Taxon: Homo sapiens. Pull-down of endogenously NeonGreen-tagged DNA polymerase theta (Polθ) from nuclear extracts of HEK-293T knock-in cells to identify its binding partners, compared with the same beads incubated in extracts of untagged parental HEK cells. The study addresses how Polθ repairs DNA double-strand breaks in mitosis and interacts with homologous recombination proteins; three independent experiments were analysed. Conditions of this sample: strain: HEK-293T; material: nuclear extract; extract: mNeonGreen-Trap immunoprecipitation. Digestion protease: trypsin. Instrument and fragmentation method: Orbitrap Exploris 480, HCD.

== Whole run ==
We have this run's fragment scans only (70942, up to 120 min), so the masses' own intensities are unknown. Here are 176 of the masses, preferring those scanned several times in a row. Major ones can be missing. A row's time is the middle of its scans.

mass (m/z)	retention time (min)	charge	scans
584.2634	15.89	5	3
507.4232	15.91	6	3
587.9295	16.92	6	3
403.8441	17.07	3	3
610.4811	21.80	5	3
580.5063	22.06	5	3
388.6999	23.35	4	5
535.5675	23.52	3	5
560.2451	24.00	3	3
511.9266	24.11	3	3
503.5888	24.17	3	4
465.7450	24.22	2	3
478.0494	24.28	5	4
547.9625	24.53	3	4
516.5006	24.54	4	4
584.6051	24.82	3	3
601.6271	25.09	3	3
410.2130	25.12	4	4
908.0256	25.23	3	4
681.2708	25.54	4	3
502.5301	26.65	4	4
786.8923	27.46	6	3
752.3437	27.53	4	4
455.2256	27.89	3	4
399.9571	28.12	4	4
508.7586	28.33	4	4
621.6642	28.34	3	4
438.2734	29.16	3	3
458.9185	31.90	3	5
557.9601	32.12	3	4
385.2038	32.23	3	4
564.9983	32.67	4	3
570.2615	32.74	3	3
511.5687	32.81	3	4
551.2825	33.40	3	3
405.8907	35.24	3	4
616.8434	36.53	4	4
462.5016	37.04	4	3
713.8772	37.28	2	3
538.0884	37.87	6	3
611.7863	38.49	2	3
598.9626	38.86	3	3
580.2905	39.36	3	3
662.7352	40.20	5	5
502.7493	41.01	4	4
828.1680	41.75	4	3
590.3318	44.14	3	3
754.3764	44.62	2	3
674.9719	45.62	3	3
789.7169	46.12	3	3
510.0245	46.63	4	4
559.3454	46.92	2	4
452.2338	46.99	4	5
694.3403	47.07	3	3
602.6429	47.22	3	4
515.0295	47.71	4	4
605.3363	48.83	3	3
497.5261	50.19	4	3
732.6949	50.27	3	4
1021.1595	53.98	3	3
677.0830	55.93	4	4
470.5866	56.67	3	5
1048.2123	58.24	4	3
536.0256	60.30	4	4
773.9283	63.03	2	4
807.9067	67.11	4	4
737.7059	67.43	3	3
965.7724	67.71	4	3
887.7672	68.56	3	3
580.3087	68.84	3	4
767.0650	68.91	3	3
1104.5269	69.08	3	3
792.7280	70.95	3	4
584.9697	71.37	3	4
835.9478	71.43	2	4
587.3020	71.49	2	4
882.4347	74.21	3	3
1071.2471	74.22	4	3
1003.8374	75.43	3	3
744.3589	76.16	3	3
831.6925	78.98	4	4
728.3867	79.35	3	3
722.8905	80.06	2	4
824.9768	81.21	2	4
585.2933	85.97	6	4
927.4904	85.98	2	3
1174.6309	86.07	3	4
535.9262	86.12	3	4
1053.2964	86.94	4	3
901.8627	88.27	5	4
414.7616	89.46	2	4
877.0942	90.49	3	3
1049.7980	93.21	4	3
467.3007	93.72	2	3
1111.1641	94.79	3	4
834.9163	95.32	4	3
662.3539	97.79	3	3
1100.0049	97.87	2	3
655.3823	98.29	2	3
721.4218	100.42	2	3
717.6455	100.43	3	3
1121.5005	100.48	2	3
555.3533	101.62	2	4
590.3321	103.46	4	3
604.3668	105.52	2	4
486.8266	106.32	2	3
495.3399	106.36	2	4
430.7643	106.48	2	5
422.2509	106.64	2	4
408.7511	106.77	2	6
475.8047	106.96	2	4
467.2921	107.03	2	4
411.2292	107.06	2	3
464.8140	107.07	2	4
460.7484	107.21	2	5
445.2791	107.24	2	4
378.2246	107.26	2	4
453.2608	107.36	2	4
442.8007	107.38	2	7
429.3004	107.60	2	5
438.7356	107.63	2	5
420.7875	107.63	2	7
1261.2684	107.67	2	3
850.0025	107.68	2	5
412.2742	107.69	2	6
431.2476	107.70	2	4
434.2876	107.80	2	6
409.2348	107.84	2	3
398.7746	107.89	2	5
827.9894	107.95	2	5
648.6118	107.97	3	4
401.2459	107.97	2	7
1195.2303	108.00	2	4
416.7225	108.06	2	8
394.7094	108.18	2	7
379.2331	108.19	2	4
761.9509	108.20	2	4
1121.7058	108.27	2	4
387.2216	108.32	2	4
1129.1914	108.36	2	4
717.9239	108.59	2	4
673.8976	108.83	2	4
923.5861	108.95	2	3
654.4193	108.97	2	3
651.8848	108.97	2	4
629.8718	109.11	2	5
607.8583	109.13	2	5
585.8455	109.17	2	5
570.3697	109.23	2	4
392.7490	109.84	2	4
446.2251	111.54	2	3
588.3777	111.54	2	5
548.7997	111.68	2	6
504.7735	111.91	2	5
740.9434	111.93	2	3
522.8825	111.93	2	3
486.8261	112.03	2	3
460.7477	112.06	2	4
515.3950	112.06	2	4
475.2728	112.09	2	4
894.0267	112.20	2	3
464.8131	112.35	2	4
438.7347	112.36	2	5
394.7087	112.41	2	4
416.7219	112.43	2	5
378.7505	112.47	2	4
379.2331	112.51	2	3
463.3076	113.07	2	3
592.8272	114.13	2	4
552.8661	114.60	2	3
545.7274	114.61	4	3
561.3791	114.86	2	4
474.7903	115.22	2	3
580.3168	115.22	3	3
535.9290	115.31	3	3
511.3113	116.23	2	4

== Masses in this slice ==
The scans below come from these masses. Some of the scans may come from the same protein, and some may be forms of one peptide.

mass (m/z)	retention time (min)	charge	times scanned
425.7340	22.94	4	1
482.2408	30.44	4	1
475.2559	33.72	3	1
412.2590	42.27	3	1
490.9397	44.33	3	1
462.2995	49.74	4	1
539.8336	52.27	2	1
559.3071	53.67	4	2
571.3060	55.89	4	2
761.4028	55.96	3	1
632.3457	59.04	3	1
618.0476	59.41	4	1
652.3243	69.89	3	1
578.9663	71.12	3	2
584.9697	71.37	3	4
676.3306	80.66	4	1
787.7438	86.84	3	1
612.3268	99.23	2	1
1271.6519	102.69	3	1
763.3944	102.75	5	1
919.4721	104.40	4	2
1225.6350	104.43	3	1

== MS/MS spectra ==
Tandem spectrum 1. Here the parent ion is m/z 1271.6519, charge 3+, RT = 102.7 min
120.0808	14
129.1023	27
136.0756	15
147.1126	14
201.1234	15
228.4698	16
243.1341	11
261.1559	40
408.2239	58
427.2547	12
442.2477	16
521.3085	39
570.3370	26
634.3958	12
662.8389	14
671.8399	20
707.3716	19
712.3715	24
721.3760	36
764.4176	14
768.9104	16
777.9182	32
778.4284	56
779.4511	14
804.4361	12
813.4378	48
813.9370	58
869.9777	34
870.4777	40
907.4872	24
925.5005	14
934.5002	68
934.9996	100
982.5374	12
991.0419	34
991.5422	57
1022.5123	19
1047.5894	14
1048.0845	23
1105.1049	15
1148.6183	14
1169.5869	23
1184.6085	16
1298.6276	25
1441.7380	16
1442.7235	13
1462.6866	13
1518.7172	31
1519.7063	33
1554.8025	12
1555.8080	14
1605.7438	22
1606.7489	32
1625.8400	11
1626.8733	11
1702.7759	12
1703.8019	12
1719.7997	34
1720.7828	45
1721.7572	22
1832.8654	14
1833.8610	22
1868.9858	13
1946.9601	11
Matched peaks:
147.1126  y1
261.1559  y2
408.2239  y3
521.3085  y4
634.3958  y5
907.4872  y8
1022.5123  y9
1169.5869  y10
1298.6276  y11
1518.7172  y13
1605.7438  y14
1719.7997  y15
1832.8654  y16
442.2477  b4
570.3370  b5
1184.6085  b11
671.8399  b13^2
1441.7380  b14
721.3760  b14^2
777.9182  b15^2
813.4378  b16^2
869.9777  b17^2
934.5002  b18^2
991.0419  b19^2
1047.5894  b20^2
129.1023  y1-H2O
1702.7759  y15-NH3
662.8389  b13-H2O^2
712.3715  b14-H2O^2
768.9104  b15-H2O^2
804.4361  b16-H2O^2
925.5005  b18-H2O^2
982.5374  b19-NH3^2
201.1234  a2
243.1341  int(LE)
427.2547  int(IALE)
120.0808  immonium F
136.0756  immonium Y
813.9370  b16^2 iso1
870.4777  b17^2 iso1
934.9996  b18^2 iso1
991.5422  b19^2 iso1
1048.0845  b20^2 iso1
1606.7489  y14 iso1
1833.8610  y16 iso1
Top candidate: EVGRKPPTFGDASVIALELLNSGYEFDEGSIIFNK, probability 0.99
Source protein: ATP synthase F(1) complex subunit gamma, mitochondrial (ATP5F1C, P36542)

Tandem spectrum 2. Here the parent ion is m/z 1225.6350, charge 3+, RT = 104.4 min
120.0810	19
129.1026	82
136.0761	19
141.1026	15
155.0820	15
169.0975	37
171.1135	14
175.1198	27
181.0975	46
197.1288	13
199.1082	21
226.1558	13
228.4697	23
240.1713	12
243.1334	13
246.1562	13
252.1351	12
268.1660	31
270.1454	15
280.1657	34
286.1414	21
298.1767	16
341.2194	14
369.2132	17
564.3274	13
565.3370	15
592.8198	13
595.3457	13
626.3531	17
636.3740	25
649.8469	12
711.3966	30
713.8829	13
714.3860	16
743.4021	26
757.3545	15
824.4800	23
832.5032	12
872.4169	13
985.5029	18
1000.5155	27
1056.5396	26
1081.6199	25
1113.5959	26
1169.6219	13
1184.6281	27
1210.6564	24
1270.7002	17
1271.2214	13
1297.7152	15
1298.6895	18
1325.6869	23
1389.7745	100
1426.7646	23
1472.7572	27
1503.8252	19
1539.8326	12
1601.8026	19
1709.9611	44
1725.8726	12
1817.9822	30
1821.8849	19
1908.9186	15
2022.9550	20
Matched peaks:
175.1198  y1
564.3274  y4
711.3966  y5
824.4800  y6
1081.6199  y9
1210.6564  y10
1325.6869  y11
1472.7572  y12
1601.8026  y13
1821.8849  y15
1908.9186  y16
2022.9550  y17
226.1558  b2
1000.5155  b10
1113.5959  b11
1184.6281  b12
592.8198  b12^2
1297.7152  b13
1426.7646  b14
713.8829  b14^2
1539.8326  b15
341.2194  int(LLN)
120.0810  immonium F
136.0761  immonium Y
714.3860  b14^2 iso1
Top candidate: KPPTFGDASVIALELLNSGYEFDEGSIIFNKFR, probability 0.99
Source protein: ATP synthase F(1) complex subunit gamma, mitochondrial (ATP5F1C, P36542)

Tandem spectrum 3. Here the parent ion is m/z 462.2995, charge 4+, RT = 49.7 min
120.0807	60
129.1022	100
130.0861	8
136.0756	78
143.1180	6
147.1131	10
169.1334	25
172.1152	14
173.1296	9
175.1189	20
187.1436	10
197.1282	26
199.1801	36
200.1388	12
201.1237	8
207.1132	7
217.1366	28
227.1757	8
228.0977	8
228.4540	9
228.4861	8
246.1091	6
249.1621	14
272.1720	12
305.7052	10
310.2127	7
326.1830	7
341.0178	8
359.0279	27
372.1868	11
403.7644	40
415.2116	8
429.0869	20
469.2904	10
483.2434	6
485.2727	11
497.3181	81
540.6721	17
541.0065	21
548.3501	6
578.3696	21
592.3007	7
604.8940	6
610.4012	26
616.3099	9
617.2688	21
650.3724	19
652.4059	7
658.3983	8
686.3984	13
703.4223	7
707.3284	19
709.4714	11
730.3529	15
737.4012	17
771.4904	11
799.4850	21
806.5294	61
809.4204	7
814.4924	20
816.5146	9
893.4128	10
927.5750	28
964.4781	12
Matched peaks:
175.1189  y1
272.1720  y2
497.3181  y4
249.1621  y4^2
610.4012  y5
305.7052  y5^2
709.4714  y6
806.5294  y7
403.7644  y7^2
540.6721  y14^3
578.3696  y15^3
227.1757  b2
199.1801  a2
310.2127  int(PVL)
120.0807  immonium F
541.0065  y14^3 iso1
Top candidate: ILIRPTAFKPVLPKPR, probability 0.99
Source protein: Leucine zipper putative tumor suppressor 2 (LZTS2, Q9BRK4)
Likely interfering peptide: KGADIMYTGTVDCWRK, charge 4, m/z 461.73; its peaks: y1 147.1131, b4 372.1868, b5 485.2727, y4 592.3007, b6 616.3099, y5 707.3284

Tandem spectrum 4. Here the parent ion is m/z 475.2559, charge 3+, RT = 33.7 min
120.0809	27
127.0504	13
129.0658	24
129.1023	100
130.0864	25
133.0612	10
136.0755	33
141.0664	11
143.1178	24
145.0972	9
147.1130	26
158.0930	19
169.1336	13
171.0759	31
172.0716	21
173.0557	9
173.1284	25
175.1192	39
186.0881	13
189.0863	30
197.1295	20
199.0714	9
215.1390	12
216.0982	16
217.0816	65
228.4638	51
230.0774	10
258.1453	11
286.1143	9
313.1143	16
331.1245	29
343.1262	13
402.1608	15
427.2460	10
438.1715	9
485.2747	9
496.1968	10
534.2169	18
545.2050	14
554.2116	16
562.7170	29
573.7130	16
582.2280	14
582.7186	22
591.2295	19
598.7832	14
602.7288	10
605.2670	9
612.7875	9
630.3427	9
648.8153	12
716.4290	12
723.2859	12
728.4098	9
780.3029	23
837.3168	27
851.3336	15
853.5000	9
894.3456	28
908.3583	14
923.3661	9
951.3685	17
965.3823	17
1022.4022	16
Matched peaks:
147.1130  y1
716.4290  y6
853.5000  y7
427.2460  y7^2
129.1023  y1-H2O
130.0864  y1-NH3
258.1453  y2-H2O
Top candidate: [Acetyl]-AELNTHVNVKEK, probability 0.90
Source protein: SPATS2-like protein (SPATS2L, Q9NUQ6)

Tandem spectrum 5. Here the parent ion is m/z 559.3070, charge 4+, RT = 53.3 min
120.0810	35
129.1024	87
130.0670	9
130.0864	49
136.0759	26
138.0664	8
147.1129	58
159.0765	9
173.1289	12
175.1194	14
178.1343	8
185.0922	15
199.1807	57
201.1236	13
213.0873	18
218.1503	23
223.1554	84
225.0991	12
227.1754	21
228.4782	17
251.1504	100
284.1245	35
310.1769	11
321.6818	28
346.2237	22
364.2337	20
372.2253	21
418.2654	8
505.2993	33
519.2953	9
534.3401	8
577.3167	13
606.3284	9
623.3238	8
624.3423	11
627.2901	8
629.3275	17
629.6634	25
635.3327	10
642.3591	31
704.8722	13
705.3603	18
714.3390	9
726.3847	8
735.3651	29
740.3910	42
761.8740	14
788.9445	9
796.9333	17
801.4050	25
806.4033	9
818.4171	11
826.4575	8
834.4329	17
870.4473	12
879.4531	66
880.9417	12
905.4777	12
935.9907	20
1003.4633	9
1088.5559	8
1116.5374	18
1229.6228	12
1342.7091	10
Matched peaks:
147.1129  y1
218.1503  y2
418.2654  y4
505.2993  y5
642.3591  y6
321.6818  y6^2
801.4050  y16^2
879.4531  y18^2
935.9907  y19^2
251.1504  b2
364.2337  b3
534.3401  b5
704.8722  b14^2
740.3910  b15^2
796.9333  b16^2
577.3167  b17^3
606.3284  b18^3
635.3327  b19^3
129.1024  y1-H2O
130.0864  y1-NH3
201.1236  y2-NH3
870.4473  y18-H2O^2
346.2237  b3-H2O
223.1554  a2
199.1807  int(LL-CO)
225.0991  int(HS)
227.1754  int(LL)
Top candidate: HLLIGVSSDRGLCGAIHSSIAK, probability 0.99
Source protein: ATP synthase F(1) complex subunit gamma, mitochondrial (ATP5F1C, P36542)

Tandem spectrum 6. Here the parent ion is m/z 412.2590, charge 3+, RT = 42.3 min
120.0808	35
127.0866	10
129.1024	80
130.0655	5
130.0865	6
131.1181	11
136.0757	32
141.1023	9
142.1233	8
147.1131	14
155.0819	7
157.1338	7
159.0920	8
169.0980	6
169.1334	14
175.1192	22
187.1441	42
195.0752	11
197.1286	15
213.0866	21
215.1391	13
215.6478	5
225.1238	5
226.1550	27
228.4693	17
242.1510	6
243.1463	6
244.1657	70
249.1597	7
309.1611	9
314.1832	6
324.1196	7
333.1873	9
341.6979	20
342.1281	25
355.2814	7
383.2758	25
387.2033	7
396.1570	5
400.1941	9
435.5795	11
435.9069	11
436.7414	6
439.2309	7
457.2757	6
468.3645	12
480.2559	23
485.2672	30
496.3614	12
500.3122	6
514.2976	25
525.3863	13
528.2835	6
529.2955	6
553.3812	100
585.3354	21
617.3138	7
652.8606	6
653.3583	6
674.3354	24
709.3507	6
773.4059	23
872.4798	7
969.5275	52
Matched peaks:
147.1131  y1
244.1657  y2
457.2757  y5
514.2976  y6
585.3354  y7
341.6979  y8^2
383.2758  b3
496.3614  b4
553.3812  b5
129.1024  y1-H2O
130.0865  y1-NH3
226.1550  y2-H2O
333.1873  y8-NH3^2
127.0866  b2-NH3^2
355.2814  a3
468.3645  a4
525.3863  a5
439.2309  int(PAGGGV)
Top candidate: RLLLGPAGGGVPK, probability 0.99
Source protein: Flt3-interacting zinc finger protein 1 (FIZ1, Q96SL8)
Likely interfering peptide: LTLQPKPVVGHFSAR, charge 4, m/z 413.24; its peaks: y1 175.1192, b2 215.1391, y4 480.2559, y5 617.3138, y6 674.3354, y7 773.4059, y8 872.4798, y9 969.5275

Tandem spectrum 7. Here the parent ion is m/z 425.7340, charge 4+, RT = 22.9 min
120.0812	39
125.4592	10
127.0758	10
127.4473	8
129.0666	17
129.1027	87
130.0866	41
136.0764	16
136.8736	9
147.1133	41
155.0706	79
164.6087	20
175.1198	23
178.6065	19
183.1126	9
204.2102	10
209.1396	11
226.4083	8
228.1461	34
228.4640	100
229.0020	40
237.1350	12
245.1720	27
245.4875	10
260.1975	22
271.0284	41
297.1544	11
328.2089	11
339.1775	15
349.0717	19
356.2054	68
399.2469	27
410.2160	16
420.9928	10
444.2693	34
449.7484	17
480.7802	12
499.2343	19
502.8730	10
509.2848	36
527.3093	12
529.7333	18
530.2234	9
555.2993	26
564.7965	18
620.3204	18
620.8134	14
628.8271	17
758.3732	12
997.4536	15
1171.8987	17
Matched peaks:
147.1133  y1
260.1975  y2
480.7802  y7^2
509.2848  y8^2
228.1461  b2
356.2054  b3
178.6065  b3^2
555.2993  b5
129.1027  y1-H2O
130.0866  y1-NH3
628.8271  y10-NH3^2
339.1775  b3-NH3
410.2160  b4-NH3
328.2089  a3
527.3093  a5
120.0812  immonium F
136.0764  immonium Y
Top candidate: RAQAQQGHRPYFLK, probability 0.99
Source protein: Ribosomal RNA processing protein 36 homolog (RRP36, Q96EU6)

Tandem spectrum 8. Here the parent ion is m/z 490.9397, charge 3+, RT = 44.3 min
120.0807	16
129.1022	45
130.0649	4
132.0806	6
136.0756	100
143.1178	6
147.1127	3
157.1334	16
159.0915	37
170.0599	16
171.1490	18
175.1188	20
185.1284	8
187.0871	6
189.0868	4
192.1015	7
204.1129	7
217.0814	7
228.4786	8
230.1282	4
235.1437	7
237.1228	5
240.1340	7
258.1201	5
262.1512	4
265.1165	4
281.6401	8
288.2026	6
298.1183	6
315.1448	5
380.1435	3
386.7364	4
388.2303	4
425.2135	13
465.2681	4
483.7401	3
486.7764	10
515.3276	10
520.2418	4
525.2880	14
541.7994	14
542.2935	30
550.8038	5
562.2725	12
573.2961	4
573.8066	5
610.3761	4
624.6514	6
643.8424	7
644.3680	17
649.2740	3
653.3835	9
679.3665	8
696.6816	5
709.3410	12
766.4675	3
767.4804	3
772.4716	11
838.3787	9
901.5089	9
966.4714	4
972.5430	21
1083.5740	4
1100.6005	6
Matched peaks:
175.1188  y1
288.2026  y2
515.3276  y4
644.3680  y5
772.4716  y6
386.7364  y6^2
901.5089  y7
972.5430  y8
486.7764  y8^2
1100.6005  y9
550.8038  y9^2
643.8424  y10^2
679.3665  y11^2
185.1284  b2
1083.5740  y9-NH3
541.7994  y9-H2O^2
542.2935  y9-NH3^2
157.1334  a2
159.0915  immonium W
Top candidate: LAWQAEKEQVIR, probability 0.99
Source protein: Leucine zipper putative tumor suppressor 2 (LZTS2, Q9BRK4)
Likely interfering peptide: VVYTDHQRLELEKEFHYSR, charge 5, m/z 490.65; its peaks: y2 262.1512, y3 425.2135, y4 562.2725, y5 709.3410, y6 838.3787, y7 966.4714

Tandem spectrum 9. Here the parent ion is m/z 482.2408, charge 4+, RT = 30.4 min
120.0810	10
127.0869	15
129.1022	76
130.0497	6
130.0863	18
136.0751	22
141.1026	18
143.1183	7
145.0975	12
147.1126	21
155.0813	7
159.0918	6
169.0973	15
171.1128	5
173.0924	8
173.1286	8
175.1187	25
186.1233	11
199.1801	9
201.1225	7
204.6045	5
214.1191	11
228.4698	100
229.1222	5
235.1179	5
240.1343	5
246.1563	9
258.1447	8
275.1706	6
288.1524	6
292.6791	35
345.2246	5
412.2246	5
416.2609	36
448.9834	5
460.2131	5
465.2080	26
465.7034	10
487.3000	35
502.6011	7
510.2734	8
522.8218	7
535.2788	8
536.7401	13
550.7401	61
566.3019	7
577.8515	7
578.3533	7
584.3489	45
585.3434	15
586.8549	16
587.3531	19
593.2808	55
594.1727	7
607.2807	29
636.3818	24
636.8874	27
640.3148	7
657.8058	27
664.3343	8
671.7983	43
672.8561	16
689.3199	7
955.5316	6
Matched peaks:
175.1187  y1
246.1563  y2
345.2246  y3
416.2609  y4
487.3000  y5
584.3489  y6
292.6791  y6^2
465.2080  b8^2
550.7401  b11^2
607.2807  b12^2
671.7983  b13^2
240.1343  int(PAA)
Top candidate: GARDREEDGGGLEPAAVAR, probability 0.99
Source protein: Ribosomal RNA processing protein 36 homolog (RRP36, Q96EU6)

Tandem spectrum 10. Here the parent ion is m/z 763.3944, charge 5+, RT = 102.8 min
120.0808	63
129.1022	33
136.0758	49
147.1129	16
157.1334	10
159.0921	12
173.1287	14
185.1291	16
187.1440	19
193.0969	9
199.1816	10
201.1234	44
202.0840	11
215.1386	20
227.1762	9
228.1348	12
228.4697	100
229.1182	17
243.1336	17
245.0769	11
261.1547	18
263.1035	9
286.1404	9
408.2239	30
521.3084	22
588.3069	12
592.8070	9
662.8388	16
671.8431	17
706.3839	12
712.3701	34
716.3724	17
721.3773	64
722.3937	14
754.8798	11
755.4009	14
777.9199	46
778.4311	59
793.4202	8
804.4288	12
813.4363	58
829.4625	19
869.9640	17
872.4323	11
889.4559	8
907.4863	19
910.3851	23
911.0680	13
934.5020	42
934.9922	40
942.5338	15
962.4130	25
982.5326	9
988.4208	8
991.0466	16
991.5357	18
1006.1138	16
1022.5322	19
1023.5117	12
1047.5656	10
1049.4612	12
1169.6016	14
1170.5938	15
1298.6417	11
The same neutral mass as scan 1, in a different charge state and at about the same time. The peaks in common include that scan's b19^2, y1, y2, y3, y4, y8, y10 and y11.
Matched peaks:
147.1129  y1
261.1547  y2
408.2239  y3
521.3084  y4
907.4863  y8
1169.6016  y10
1298.6417  y11
229.1182  b2
286.1404  b3
592.8070  b11^2
671.8431  b13^2
721.3773  b14^2
777.9199  b15^2
813.4363  b16^2
934.5020  b18^2
991.0466  b19^2
129.1022  y1-H2O
662.8388  b13-H2O^2
712.3701  b14-H2O^2
804.4288  b16-H2O^2
982.5326  b19-NH3^2
201.1234  a2
157.1334  int(IA-CO)
185.1291  int(IA)
199.1816  int(LL-CO)
202.0840  int(NS)
215.1386  int(LE-CO)
227.1762  int(LL)
228.1348  int(LN)
243.1336  int(LE)
245.0769  int(DE)
263.1035  int(FD)
120.0808  immonium F
136.0758  immonium Y
Top candidate: EVGRKPPTFGDASVIALELLNSGYEFDEGSIIFNK, probability 0.99
Source protein: ATP synthase F(1) complex subunit gamma, mitochondrial (ATP5F1C, P36542)

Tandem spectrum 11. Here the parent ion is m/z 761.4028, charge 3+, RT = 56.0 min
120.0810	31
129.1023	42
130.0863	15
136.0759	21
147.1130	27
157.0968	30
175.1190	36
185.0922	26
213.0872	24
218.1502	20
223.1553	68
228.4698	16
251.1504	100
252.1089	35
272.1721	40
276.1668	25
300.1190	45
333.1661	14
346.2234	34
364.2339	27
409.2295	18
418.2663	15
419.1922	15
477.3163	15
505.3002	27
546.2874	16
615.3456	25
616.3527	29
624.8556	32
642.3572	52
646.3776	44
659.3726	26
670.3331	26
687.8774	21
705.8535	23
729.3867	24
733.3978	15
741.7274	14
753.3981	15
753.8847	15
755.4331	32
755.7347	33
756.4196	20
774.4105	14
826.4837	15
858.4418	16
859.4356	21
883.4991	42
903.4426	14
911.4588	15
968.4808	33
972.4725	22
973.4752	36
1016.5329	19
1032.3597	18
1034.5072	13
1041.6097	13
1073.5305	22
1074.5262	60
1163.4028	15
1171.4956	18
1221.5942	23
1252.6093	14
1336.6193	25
Against scan 5, the neutral mass is about 47.99 Da heavier. The peaks in common include scan 5's b2, b3, y1, y2, y4, y5 and y6. Shifted by that mass, divided by the ion's charge: that scan's y18^2 to 903.4426.
Matched peaks:
147.1130  y1
218.1502  y2
418.2663  y4
505.3002  y5
642.3572  y6
755.4331  y7
826.4837  y8
883.4991  y9
1034.5072  y10
903.4426  y18^2
1016.5329  y20^2
251.1504  b2
364.2339  b3
477.3163  b4
624.8556  b12^2
129.1023  y1-H2O
130.0863  y1-NH3
346.2234  b3-H2O
616.3527  b12-NH3^2
223.1553  a2
755.7347  precursor-NH3^3
Top candidate: HLLIGVSSDRGLC[Trioxidation]GAIHSSIAK, probability 0.90
Source protein: ATP synthase F(1) complex subunit gamma, mitochondrial (ATP5F1C, P36542)

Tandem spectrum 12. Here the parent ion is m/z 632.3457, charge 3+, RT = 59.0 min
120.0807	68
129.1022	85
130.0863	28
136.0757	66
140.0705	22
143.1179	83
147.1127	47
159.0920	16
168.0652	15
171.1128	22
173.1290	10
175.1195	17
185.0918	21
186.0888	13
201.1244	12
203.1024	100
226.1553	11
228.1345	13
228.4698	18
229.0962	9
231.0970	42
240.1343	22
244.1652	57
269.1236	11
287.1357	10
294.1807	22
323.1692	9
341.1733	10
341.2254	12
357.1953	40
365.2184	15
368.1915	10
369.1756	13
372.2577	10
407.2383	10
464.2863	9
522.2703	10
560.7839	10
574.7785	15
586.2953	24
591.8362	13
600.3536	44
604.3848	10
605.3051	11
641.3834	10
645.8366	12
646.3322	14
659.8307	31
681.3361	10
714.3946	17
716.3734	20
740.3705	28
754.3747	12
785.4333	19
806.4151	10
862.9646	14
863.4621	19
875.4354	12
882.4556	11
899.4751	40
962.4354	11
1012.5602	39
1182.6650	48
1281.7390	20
Matched peaks:
147.1127  y1
294.1807  y2
365.2184  y3
464.2863  y4
806.4151  y13^2
862.9646  y14^2
171.1128  b2
522.2703  b9^2
586.2953  b10^2
659.8307  b11^2
716.3734  b12^2
129.1022  y1-H2O
130.0863  y1-NH3
143.1179  a2
120.0807  immonium F
136.0757  immonium Y
863.4621  y14^2 iso1
Top candidate: GILYRTHSDQFLVAFK, probability 0.99
Source protein: ATP synthase F(1) complex subunit gamma, mitochondrial (ATP5F1C, P36542)

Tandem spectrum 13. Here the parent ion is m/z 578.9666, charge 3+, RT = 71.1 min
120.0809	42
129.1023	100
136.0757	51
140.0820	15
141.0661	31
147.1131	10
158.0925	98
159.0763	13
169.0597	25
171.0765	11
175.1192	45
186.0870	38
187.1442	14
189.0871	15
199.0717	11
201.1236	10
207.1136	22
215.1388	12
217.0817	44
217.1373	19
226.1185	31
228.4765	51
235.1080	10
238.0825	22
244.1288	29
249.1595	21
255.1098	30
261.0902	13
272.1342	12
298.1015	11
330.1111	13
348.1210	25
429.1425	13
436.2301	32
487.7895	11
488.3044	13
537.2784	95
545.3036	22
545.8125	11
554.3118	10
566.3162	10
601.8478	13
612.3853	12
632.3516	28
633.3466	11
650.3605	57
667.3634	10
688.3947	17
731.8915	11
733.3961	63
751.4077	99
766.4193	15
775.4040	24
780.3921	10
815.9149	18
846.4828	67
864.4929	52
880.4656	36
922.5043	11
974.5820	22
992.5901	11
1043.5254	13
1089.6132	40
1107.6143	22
Matched peaks: no assignments
Top candidate: no reliable match

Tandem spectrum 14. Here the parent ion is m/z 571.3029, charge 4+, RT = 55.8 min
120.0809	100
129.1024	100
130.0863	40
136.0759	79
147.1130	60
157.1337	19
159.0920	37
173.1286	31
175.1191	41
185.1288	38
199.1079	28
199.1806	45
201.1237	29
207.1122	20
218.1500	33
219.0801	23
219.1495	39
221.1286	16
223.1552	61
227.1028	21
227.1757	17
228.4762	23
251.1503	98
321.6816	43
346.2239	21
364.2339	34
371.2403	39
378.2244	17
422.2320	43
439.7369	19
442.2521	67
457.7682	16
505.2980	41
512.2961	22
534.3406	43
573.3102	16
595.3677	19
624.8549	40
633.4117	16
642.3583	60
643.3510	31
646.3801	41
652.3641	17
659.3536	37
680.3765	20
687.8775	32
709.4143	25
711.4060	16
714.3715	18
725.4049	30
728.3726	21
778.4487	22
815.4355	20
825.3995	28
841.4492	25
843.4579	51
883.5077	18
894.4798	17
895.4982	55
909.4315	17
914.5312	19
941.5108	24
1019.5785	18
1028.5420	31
The same neutral mass as scan 11, in a different charge state and at about the same time. Shared peaks include that scan's b2, b3, b12^2, y1, y2, y5, y6 and y9.
Matched peaks:
147.1130  y1
218.1500  y2
505.2980  y5
642.3583  y6
321.6816  y6^2
378.2244  y7^2
883.5077  y9
442.2521  y9^2
825.3995  y16^2
251.1503  b2
364.2339  b3
534.3406  b5
633.4117  b6
624.8549  b12^2
129.1024  y1-H2O
130.0863  y1-NH3
201.1237  y2-NH3
346.2239  b3-H2O
223.1552  a2
Top candidate: HLLIGVSSDRGLC[Trioxidation]GAIHSSIAK, probability 0.85; else other, probability 0.15
Source protein: ATP synthase F(1) complex subunit gamma, mitochondrial (ATP5F1C, P36542)

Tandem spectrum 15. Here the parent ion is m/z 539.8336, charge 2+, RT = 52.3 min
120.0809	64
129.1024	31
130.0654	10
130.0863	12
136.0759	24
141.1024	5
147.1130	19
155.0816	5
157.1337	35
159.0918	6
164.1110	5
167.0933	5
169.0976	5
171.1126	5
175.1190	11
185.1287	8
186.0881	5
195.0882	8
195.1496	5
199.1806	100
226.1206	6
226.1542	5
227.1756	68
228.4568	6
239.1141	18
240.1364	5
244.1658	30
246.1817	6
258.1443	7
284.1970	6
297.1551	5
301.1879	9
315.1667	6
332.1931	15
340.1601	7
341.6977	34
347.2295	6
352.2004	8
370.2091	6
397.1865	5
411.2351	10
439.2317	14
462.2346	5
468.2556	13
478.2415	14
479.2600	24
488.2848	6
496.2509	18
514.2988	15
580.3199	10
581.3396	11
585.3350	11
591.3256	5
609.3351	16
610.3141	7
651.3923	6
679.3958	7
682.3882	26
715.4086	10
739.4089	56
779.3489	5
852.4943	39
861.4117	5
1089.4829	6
Compared with scan 6, the neutral mass is about 156.10 Da lighter. The peaks in common include that scan's y1, y2, y6, y7 and y8^2. Moved by the same mass: scan 6's b3 to 227.1756 (b2 here).
Matched peaks:
147.1130  y1
244.1658  y2
514.2988  y6
585.3350  y7
682.3882  y8
341.6977  y8^2
739.4089  y9
370.2091  y9^2
852.4943  y10
227.1756  b2
129.1024  y1-H2O
130.0863  y1-NH3
226.1542  y2-H2O
199.1806  a2
141.1024  int(PA-CO)
155.0816  int(GP)
169.0976  int(PA)
171.1126  int(LG)
186.0881  int(AGG)
226.1206  int(GPA)
284.1970  int(LLG)
340.1601  int(PAGGG)
439.2317  int(PAGGGV)
Top candidate: LLLGPAGGGVPK, probability 0.99
Source protein: Flt3-interacting zinc finger protein 1 (FIZ1, Q96SL8)

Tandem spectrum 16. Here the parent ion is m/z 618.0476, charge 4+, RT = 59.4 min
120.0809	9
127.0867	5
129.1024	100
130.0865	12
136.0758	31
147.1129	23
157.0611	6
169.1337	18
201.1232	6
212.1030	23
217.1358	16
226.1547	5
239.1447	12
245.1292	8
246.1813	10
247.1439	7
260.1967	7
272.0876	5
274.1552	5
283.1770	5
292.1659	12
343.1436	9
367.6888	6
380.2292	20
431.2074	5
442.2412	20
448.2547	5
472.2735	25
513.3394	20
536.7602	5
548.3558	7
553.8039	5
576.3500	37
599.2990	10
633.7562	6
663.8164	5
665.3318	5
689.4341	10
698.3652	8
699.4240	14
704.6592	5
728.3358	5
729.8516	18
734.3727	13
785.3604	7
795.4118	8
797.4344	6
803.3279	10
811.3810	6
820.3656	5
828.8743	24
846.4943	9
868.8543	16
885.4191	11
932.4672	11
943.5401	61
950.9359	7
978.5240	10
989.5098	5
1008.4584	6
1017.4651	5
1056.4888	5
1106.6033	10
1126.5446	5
Matched peaks:
147.1129  y1
734.3727  y6
367.6888  y6^2
442.2412  b4
536.7602  b9^2
665.3318  b12^2
729.8516  b13^2
811.3810  b14^2
129.1024  y1-H2O
130.0865  y1-NH3
120.0809  immonium F
136.0758  immonium Y
Top candidate: VARDPRFDDLSGEYNPEVFDK, probability 0.90
Source protein: Ribosomal RNA processing protein 36 homolog (RRP36, Q96EU6)
Likely interfering peptide: KPGPPVLSSDPNMLSNEEAGHHFEQMLK, charge 5, m/z 618.70; its peaks: b2 226.1547, y2 260.1967, b3 283.1770, b4 380.2292, b6 576.3500, b7 689.4341, y6 795.4118, y7 932.4672, b10 978.5240, y9 1126.5446

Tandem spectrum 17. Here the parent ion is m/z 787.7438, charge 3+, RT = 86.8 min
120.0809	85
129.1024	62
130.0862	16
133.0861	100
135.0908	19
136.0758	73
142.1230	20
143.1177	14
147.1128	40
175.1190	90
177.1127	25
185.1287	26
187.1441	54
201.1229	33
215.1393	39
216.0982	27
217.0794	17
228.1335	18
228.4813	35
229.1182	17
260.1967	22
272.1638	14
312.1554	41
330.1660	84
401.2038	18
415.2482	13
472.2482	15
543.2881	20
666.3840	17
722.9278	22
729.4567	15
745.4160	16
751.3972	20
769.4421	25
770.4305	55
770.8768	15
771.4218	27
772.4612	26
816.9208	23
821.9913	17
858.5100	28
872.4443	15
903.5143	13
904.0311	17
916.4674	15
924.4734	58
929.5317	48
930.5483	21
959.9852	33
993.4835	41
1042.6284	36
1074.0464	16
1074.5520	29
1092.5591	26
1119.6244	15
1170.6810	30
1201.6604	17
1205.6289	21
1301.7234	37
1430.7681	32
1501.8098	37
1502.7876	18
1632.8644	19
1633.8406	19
Matched peaks:
147.1128  y1
260.1967  y2
729.4567  y6
858.5100  y7
929.5317  y8
1042.6284  y9
1170.6810  y10
1301.7234  y11
1430.7681  y12
1501.8098  y13
751.3972  y13^2
1632.8644  y14
816.9208  y14^2
924.4734  y16^2
959.9852  y17^2
1074.0464  y19^2
215.1393  b2
330.1660  b3
129.1024  y1-H2O
130.0862  y1-NH3
872.4443  y15-NH3^2
312.1554  b3-H2O
187.1441  a2
401.2038  int(TDLA)
1074.5520  y19^2 iso1
Top candidate: LTDLASQMAEMQLAELRAEIK, probability 0.99
Source protein: SPATS2-like protein (SPATS2L, Q9NUQ6)

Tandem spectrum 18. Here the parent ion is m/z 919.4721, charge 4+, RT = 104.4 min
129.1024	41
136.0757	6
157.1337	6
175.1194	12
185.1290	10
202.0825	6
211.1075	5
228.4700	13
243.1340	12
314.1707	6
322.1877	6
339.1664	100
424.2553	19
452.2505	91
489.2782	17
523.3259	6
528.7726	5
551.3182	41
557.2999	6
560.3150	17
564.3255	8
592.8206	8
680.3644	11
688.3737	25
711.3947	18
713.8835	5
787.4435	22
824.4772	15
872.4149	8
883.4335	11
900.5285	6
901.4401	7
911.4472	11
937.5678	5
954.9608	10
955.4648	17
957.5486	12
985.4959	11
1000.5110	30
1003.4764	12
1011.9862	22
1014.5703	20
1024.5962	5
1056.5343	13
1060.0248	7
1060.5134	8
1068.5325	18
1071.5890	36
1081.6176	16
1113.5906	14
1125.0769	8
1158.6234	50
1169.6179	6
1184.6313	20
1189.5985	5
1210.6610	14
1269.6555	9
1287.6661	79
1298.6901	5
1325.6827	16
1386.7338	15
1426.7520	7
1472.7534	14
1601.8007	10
The same neutral mass as scan 2, at another charge and at about the same time. The peaks in common include scan 2's y4, y5, y6, y9, y10, y11, y12 and y13.
Matched peaks:
175.1194  y1
322.1877  y2
564.3255  y4
711.3947  y5
824.4772  y6
937.5678  y7
1024.5962  y8
1081.6176  y9
1210.6610  y10
1325.6827  y11
1472.7534  y12
1601.8007  y13
911.4472  y15^2
954.9608  y16^2
1011.9862  y17^2
1068.5325  y18^2
1125.0769  y19^2
1189.5985  y20^2
424.2553  b4
901.4401  b9
1000.5110  b10
1113.5906  b11
557.2999  b11^2
1184.6313  b12
592.8206  b12^2
1426.7520  b14
713.8835  b14^2
1003.4764  y17-NH3^2
883.4335  b9-H2O
314.1707  int(ALE)
136.0757  immonium Y
955.4648  y16^2 iso1
Top candidate: KPPTFGDASVIALELLNSGYEFDEGSIIFNKFR, probability 0.99
Source protein: ATP synthase F(1) complex subunit gamma, mitochondrial (ATP5F1C, P36542)

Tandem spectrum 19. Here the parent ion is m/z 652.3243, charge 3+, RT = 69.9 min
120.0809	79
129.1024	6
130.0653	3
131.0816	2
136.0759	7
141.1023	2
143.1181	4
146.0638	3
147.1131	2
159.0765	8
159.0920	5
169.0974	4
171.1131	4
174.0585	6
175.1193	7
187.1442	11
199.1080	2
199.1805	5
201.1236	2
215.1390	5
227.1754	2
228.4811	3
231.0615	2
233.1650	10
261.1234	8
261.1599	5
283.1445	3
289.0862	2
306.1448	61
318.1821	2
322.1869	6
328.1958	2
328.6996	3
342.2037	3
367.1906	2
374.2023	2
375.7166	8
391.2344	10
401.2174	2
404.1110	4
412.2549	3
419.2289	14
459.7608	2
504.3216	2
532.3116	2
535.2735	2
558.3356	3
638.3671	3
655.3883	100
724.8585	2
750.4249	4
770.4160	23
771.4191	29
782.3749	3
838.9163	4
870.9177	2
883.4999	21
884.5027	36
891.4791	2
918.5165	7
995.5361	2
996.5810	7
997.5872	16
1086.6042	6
Matched peaks:
175.1193  y1
750.4249  y8
375.7166  y8^2
918.5165  y10
459.7608  y10^2
1086.6042  y12
174.0585  b1
289.0862  b2
404.1110  b3
146.0638  a1
Top candidate: [Acetyl]-MDDVPAPTPAPAPPAAAAPR, probability 0.90
Source protein: Flt3-interacting zinc finger protein 1 (FIZ1, Q96SL8)

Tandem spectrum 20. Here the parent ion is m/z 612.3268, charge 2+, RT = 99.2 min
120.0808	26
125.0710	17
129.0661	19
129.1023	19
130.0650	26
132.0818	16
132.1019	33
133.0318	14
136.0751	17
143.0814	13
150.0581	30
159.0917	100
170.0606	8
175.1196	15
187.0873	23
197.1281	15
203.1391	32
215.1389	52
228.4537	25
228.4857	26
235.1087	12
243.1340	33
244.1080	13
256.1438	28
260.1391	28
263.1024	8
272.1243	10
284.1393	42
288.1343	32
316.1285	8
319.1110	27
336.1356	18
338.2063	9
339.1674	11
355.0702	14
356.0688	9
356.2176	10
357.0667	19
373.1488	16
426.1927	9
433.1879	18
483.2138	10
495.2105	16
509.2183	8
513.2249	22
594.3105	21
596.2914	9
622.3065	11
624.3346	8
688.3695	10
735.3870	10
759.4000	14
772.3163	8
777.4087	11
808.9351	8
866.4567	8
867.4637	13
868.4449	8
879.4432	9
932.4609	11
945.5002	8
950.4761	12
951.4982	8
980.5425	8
Matched peaks:
132.1019  y1
203.1391  y2
243.1340  b2
356.2176  b3
509.2183  b4
622.3065  b5
735.3870  b6
879.4432  b8
950.4761  b9
338.2063  b3-H2O
932.4609  b9-H2O
215.1389  a2
594.3105  a5
Top candidate: ELIEIISGAAAL with an aluminium ion in place of three protons (+23.958 Da) (unlocalised), probability 0.90
Source protein: ATP synthase F(1) complex subunit gamma, mitochondrial (ATP5F1C, P36542)

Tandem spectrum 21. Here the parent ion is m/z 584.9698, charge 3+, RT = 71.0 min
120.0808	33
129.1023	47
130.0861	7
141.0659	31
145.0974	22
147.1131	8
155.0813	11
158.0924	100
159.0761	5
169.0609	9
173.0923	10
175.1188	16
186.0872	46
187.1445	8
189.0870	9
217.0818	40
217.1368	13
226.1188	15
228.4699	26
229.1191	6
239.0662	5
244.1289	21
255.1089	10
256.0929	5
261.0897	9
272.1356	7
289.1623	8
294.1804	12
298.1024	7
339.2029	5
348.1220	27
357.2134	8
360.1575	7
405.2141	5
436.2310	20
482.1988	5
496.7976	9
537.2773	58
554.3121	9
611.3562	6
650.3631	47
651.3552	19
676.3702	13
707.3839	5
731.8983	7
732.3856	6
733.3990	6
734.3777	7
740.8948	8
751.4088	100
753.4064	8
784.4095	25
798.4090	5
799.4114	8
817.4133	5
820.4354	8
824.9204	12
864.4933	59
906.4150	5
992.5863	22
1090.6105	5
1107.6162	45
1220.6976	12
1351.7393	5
Matched peaks:
175.1188  y1
289.1623  y2
436.2310  y3
537.2773  y4
650.3631  y5
751.4088  y6
864.4933  y7
992.5863  y8
496.7976  y8^2
1107.6162  y9
554.3121  y9^2
1220.6976  y10
1351.7393  y11
676.3702  y11^2
740.8948  y12^2
784.4095  y13^2
186.0872  b2
272.1356  y2-NH3
733.3990  y6-H2O
734.3777  y6-NH3
732.3856  y12-NH3^2
169.0609  b2-NH3
255.1089  b3-H2O
256.0929  b3-NH3
158.0924  a2
141.0659  int(AS-H2O)
159.0761  int(AS)
189.0870  int(SE-CO)
217.0818  int(SE)
229.1191  int(ID)
244.1289  int(DK)
261.0897  int(EM)
348.1220  int(SEM)
357.2134  int(IDK)
360.1575  int(MID)
120.0808  immonium F
Top candidate: NASEMIDKLTLTFNR, probability 0.99
Source protein: ATP synthase F(1) complex subunit gamma, mitochondrial (ATP5F1C, P36542)

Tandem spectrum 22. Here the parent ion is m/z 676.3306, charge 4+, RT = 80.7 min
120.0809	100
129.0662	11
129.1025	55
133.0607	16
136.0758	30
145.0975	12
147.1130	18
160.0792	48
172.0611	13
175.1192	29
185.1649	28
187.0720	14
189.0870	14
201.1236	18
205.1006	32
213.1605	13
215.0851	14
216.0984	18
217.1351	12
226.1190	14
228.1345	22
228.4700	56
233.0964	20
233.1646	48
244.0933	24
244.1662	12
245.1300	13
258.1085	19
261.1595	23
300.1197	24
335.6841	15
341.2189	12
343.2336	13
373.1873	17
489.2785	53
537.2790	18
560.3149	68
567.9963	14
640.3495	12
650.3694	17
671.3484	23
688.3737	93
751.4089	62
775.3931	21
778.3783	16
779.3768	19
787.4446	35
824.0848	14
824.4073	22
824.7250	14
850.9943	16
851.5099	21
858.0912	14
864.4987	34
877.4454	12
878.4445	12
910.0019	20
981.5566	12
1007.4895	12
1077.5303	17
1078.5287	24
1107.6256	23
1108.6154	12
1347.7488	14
Relative to scan 21, the neutral mass is about 949.41 Da heavier. The peaks in common include that scan's y1, y4, y5, y6, y7 and y9.
Matched peaks:
175.1192  y1
537.2790  y4
650.3694  y5
751.4089  y6
864.4987  y7
1107.6256  y9
824.0848  y22^3
233.0964  b2
775.3931  y13-H2O^2
215.0851  b2-H2O
205.1006  a2
343.2336  int(KLT)
120.0809  immonium F
Top candidate: MTAMDNASKNASEMIDKLTLTFNR, probability 0.90
Source protein: ATP synthase F(1) complex subunit gamma, mitochondrial (ATP5F1C, P36542)

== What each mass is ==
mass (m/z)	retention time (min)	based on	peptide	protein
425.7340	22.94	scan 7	RAQAQQGHRPYFLK	RRP36
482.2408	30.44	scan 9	GARDREEDGGGLEPAAVAR	RRP36
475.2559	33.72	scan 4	[Acetyl]-AELNTHVNVKEK	SPATS2L
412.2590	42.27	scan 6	RLLLGPAGGGVPK	FIZ1
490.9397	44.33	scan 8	LAWQAEKEQVIR	LZTS2
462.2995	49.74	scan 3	ILIRPTAFKPVLPKPR	LZTS2
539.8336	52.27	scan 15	LLLGPAGGGVPK	FIZ1
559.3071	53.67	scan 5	HLLIGVSSDRGLCGAIHSSIAK	ATP5F1C
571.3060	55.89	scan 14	HLLIGVSSDRGLC[Trioxidation]GAIHSSIAK	ATP5F1C
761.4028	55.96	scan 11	HLLIGVSSDRGLC[Trioxidation]GAIHSSIAK	ATP5F1C
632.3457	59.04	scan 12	GILYRTHSDQFLVAFK	ATP5F1C
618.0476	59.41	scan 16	VARDPRFDDLSGEYNPEVFDK	RRP36
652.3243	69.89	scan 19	[Acetyl]-MDDVPAPTPAPAPPAAAAPR	FIZ1
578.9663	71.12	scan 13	unknown	-
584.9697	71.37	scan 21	NASEMIDKLTLTFNR	ATP5F1C
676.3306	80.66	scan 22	MTAMDNASKNASEMIDKLTLTFNR	ATP5F1C
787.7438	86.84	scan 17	LTDLASQMAEMQLAELRAEIK	SPATS2L
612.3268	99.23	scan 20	ELIEIISGAAAL + an aluminium ion in place of three protons (+23.958 Da) (site open)	ATP5F1C
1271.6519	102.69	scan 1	EVGRKPPTFGDASVIALELLNSGYEFDEGSIIFNK	ATP5F1C
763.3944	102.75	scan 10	EVGRKPPTFGDASVIALELLNSGYEFDEGSIIFNK	ATP5F1C
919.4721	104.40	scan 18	KPPTFGDASVIALELLNSGYEFDEGSIIFNKFR	ATP5F1C
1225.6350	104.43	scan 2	KPPTFGDASVIALELLNSGYEFDEGSIIFNKFR	ATP5F1C

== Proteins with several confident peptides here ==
- Scans 1, 2, 5, 10, 11, 12, 14, 18, 20, 21 and 22: 7 peptides of ATP synthase F(1) complex subunit gamma, mitochondrial (ATP5F1C, P36542). These scans cover residues 91-112, 139-191, 254-277 and 286-297 of its 298 residues.
- Scans 3 and 8: 2 peptides of Leucine zipper putative tumor suppressor 2 (LZTS2, Q9BRK4). These scans cover residues 141-156 and 601-612 of its 669 residues.
- Scans 4 and 17: 2 peptides of SPATS2-like protein (SPATS2L, Q9NUQ6). These scans cover residues 2-13 and 299-319 of its 558 residues.
- Scans 6, 15 and 19: 3 peptides of Flt3-interacting zinc finger protein 1 (FIZ1, Q96SL8). These scans cover residues 1-20 and 292-304 of its 496 residues.
- Scans 7, 9 and 16: 3 peptides of Ribosomal RNA processing protein 36 homolog (RRP36, Q96EU6). These scans cover residues 21-39, 116-136 and 200-213 of its 259 residues.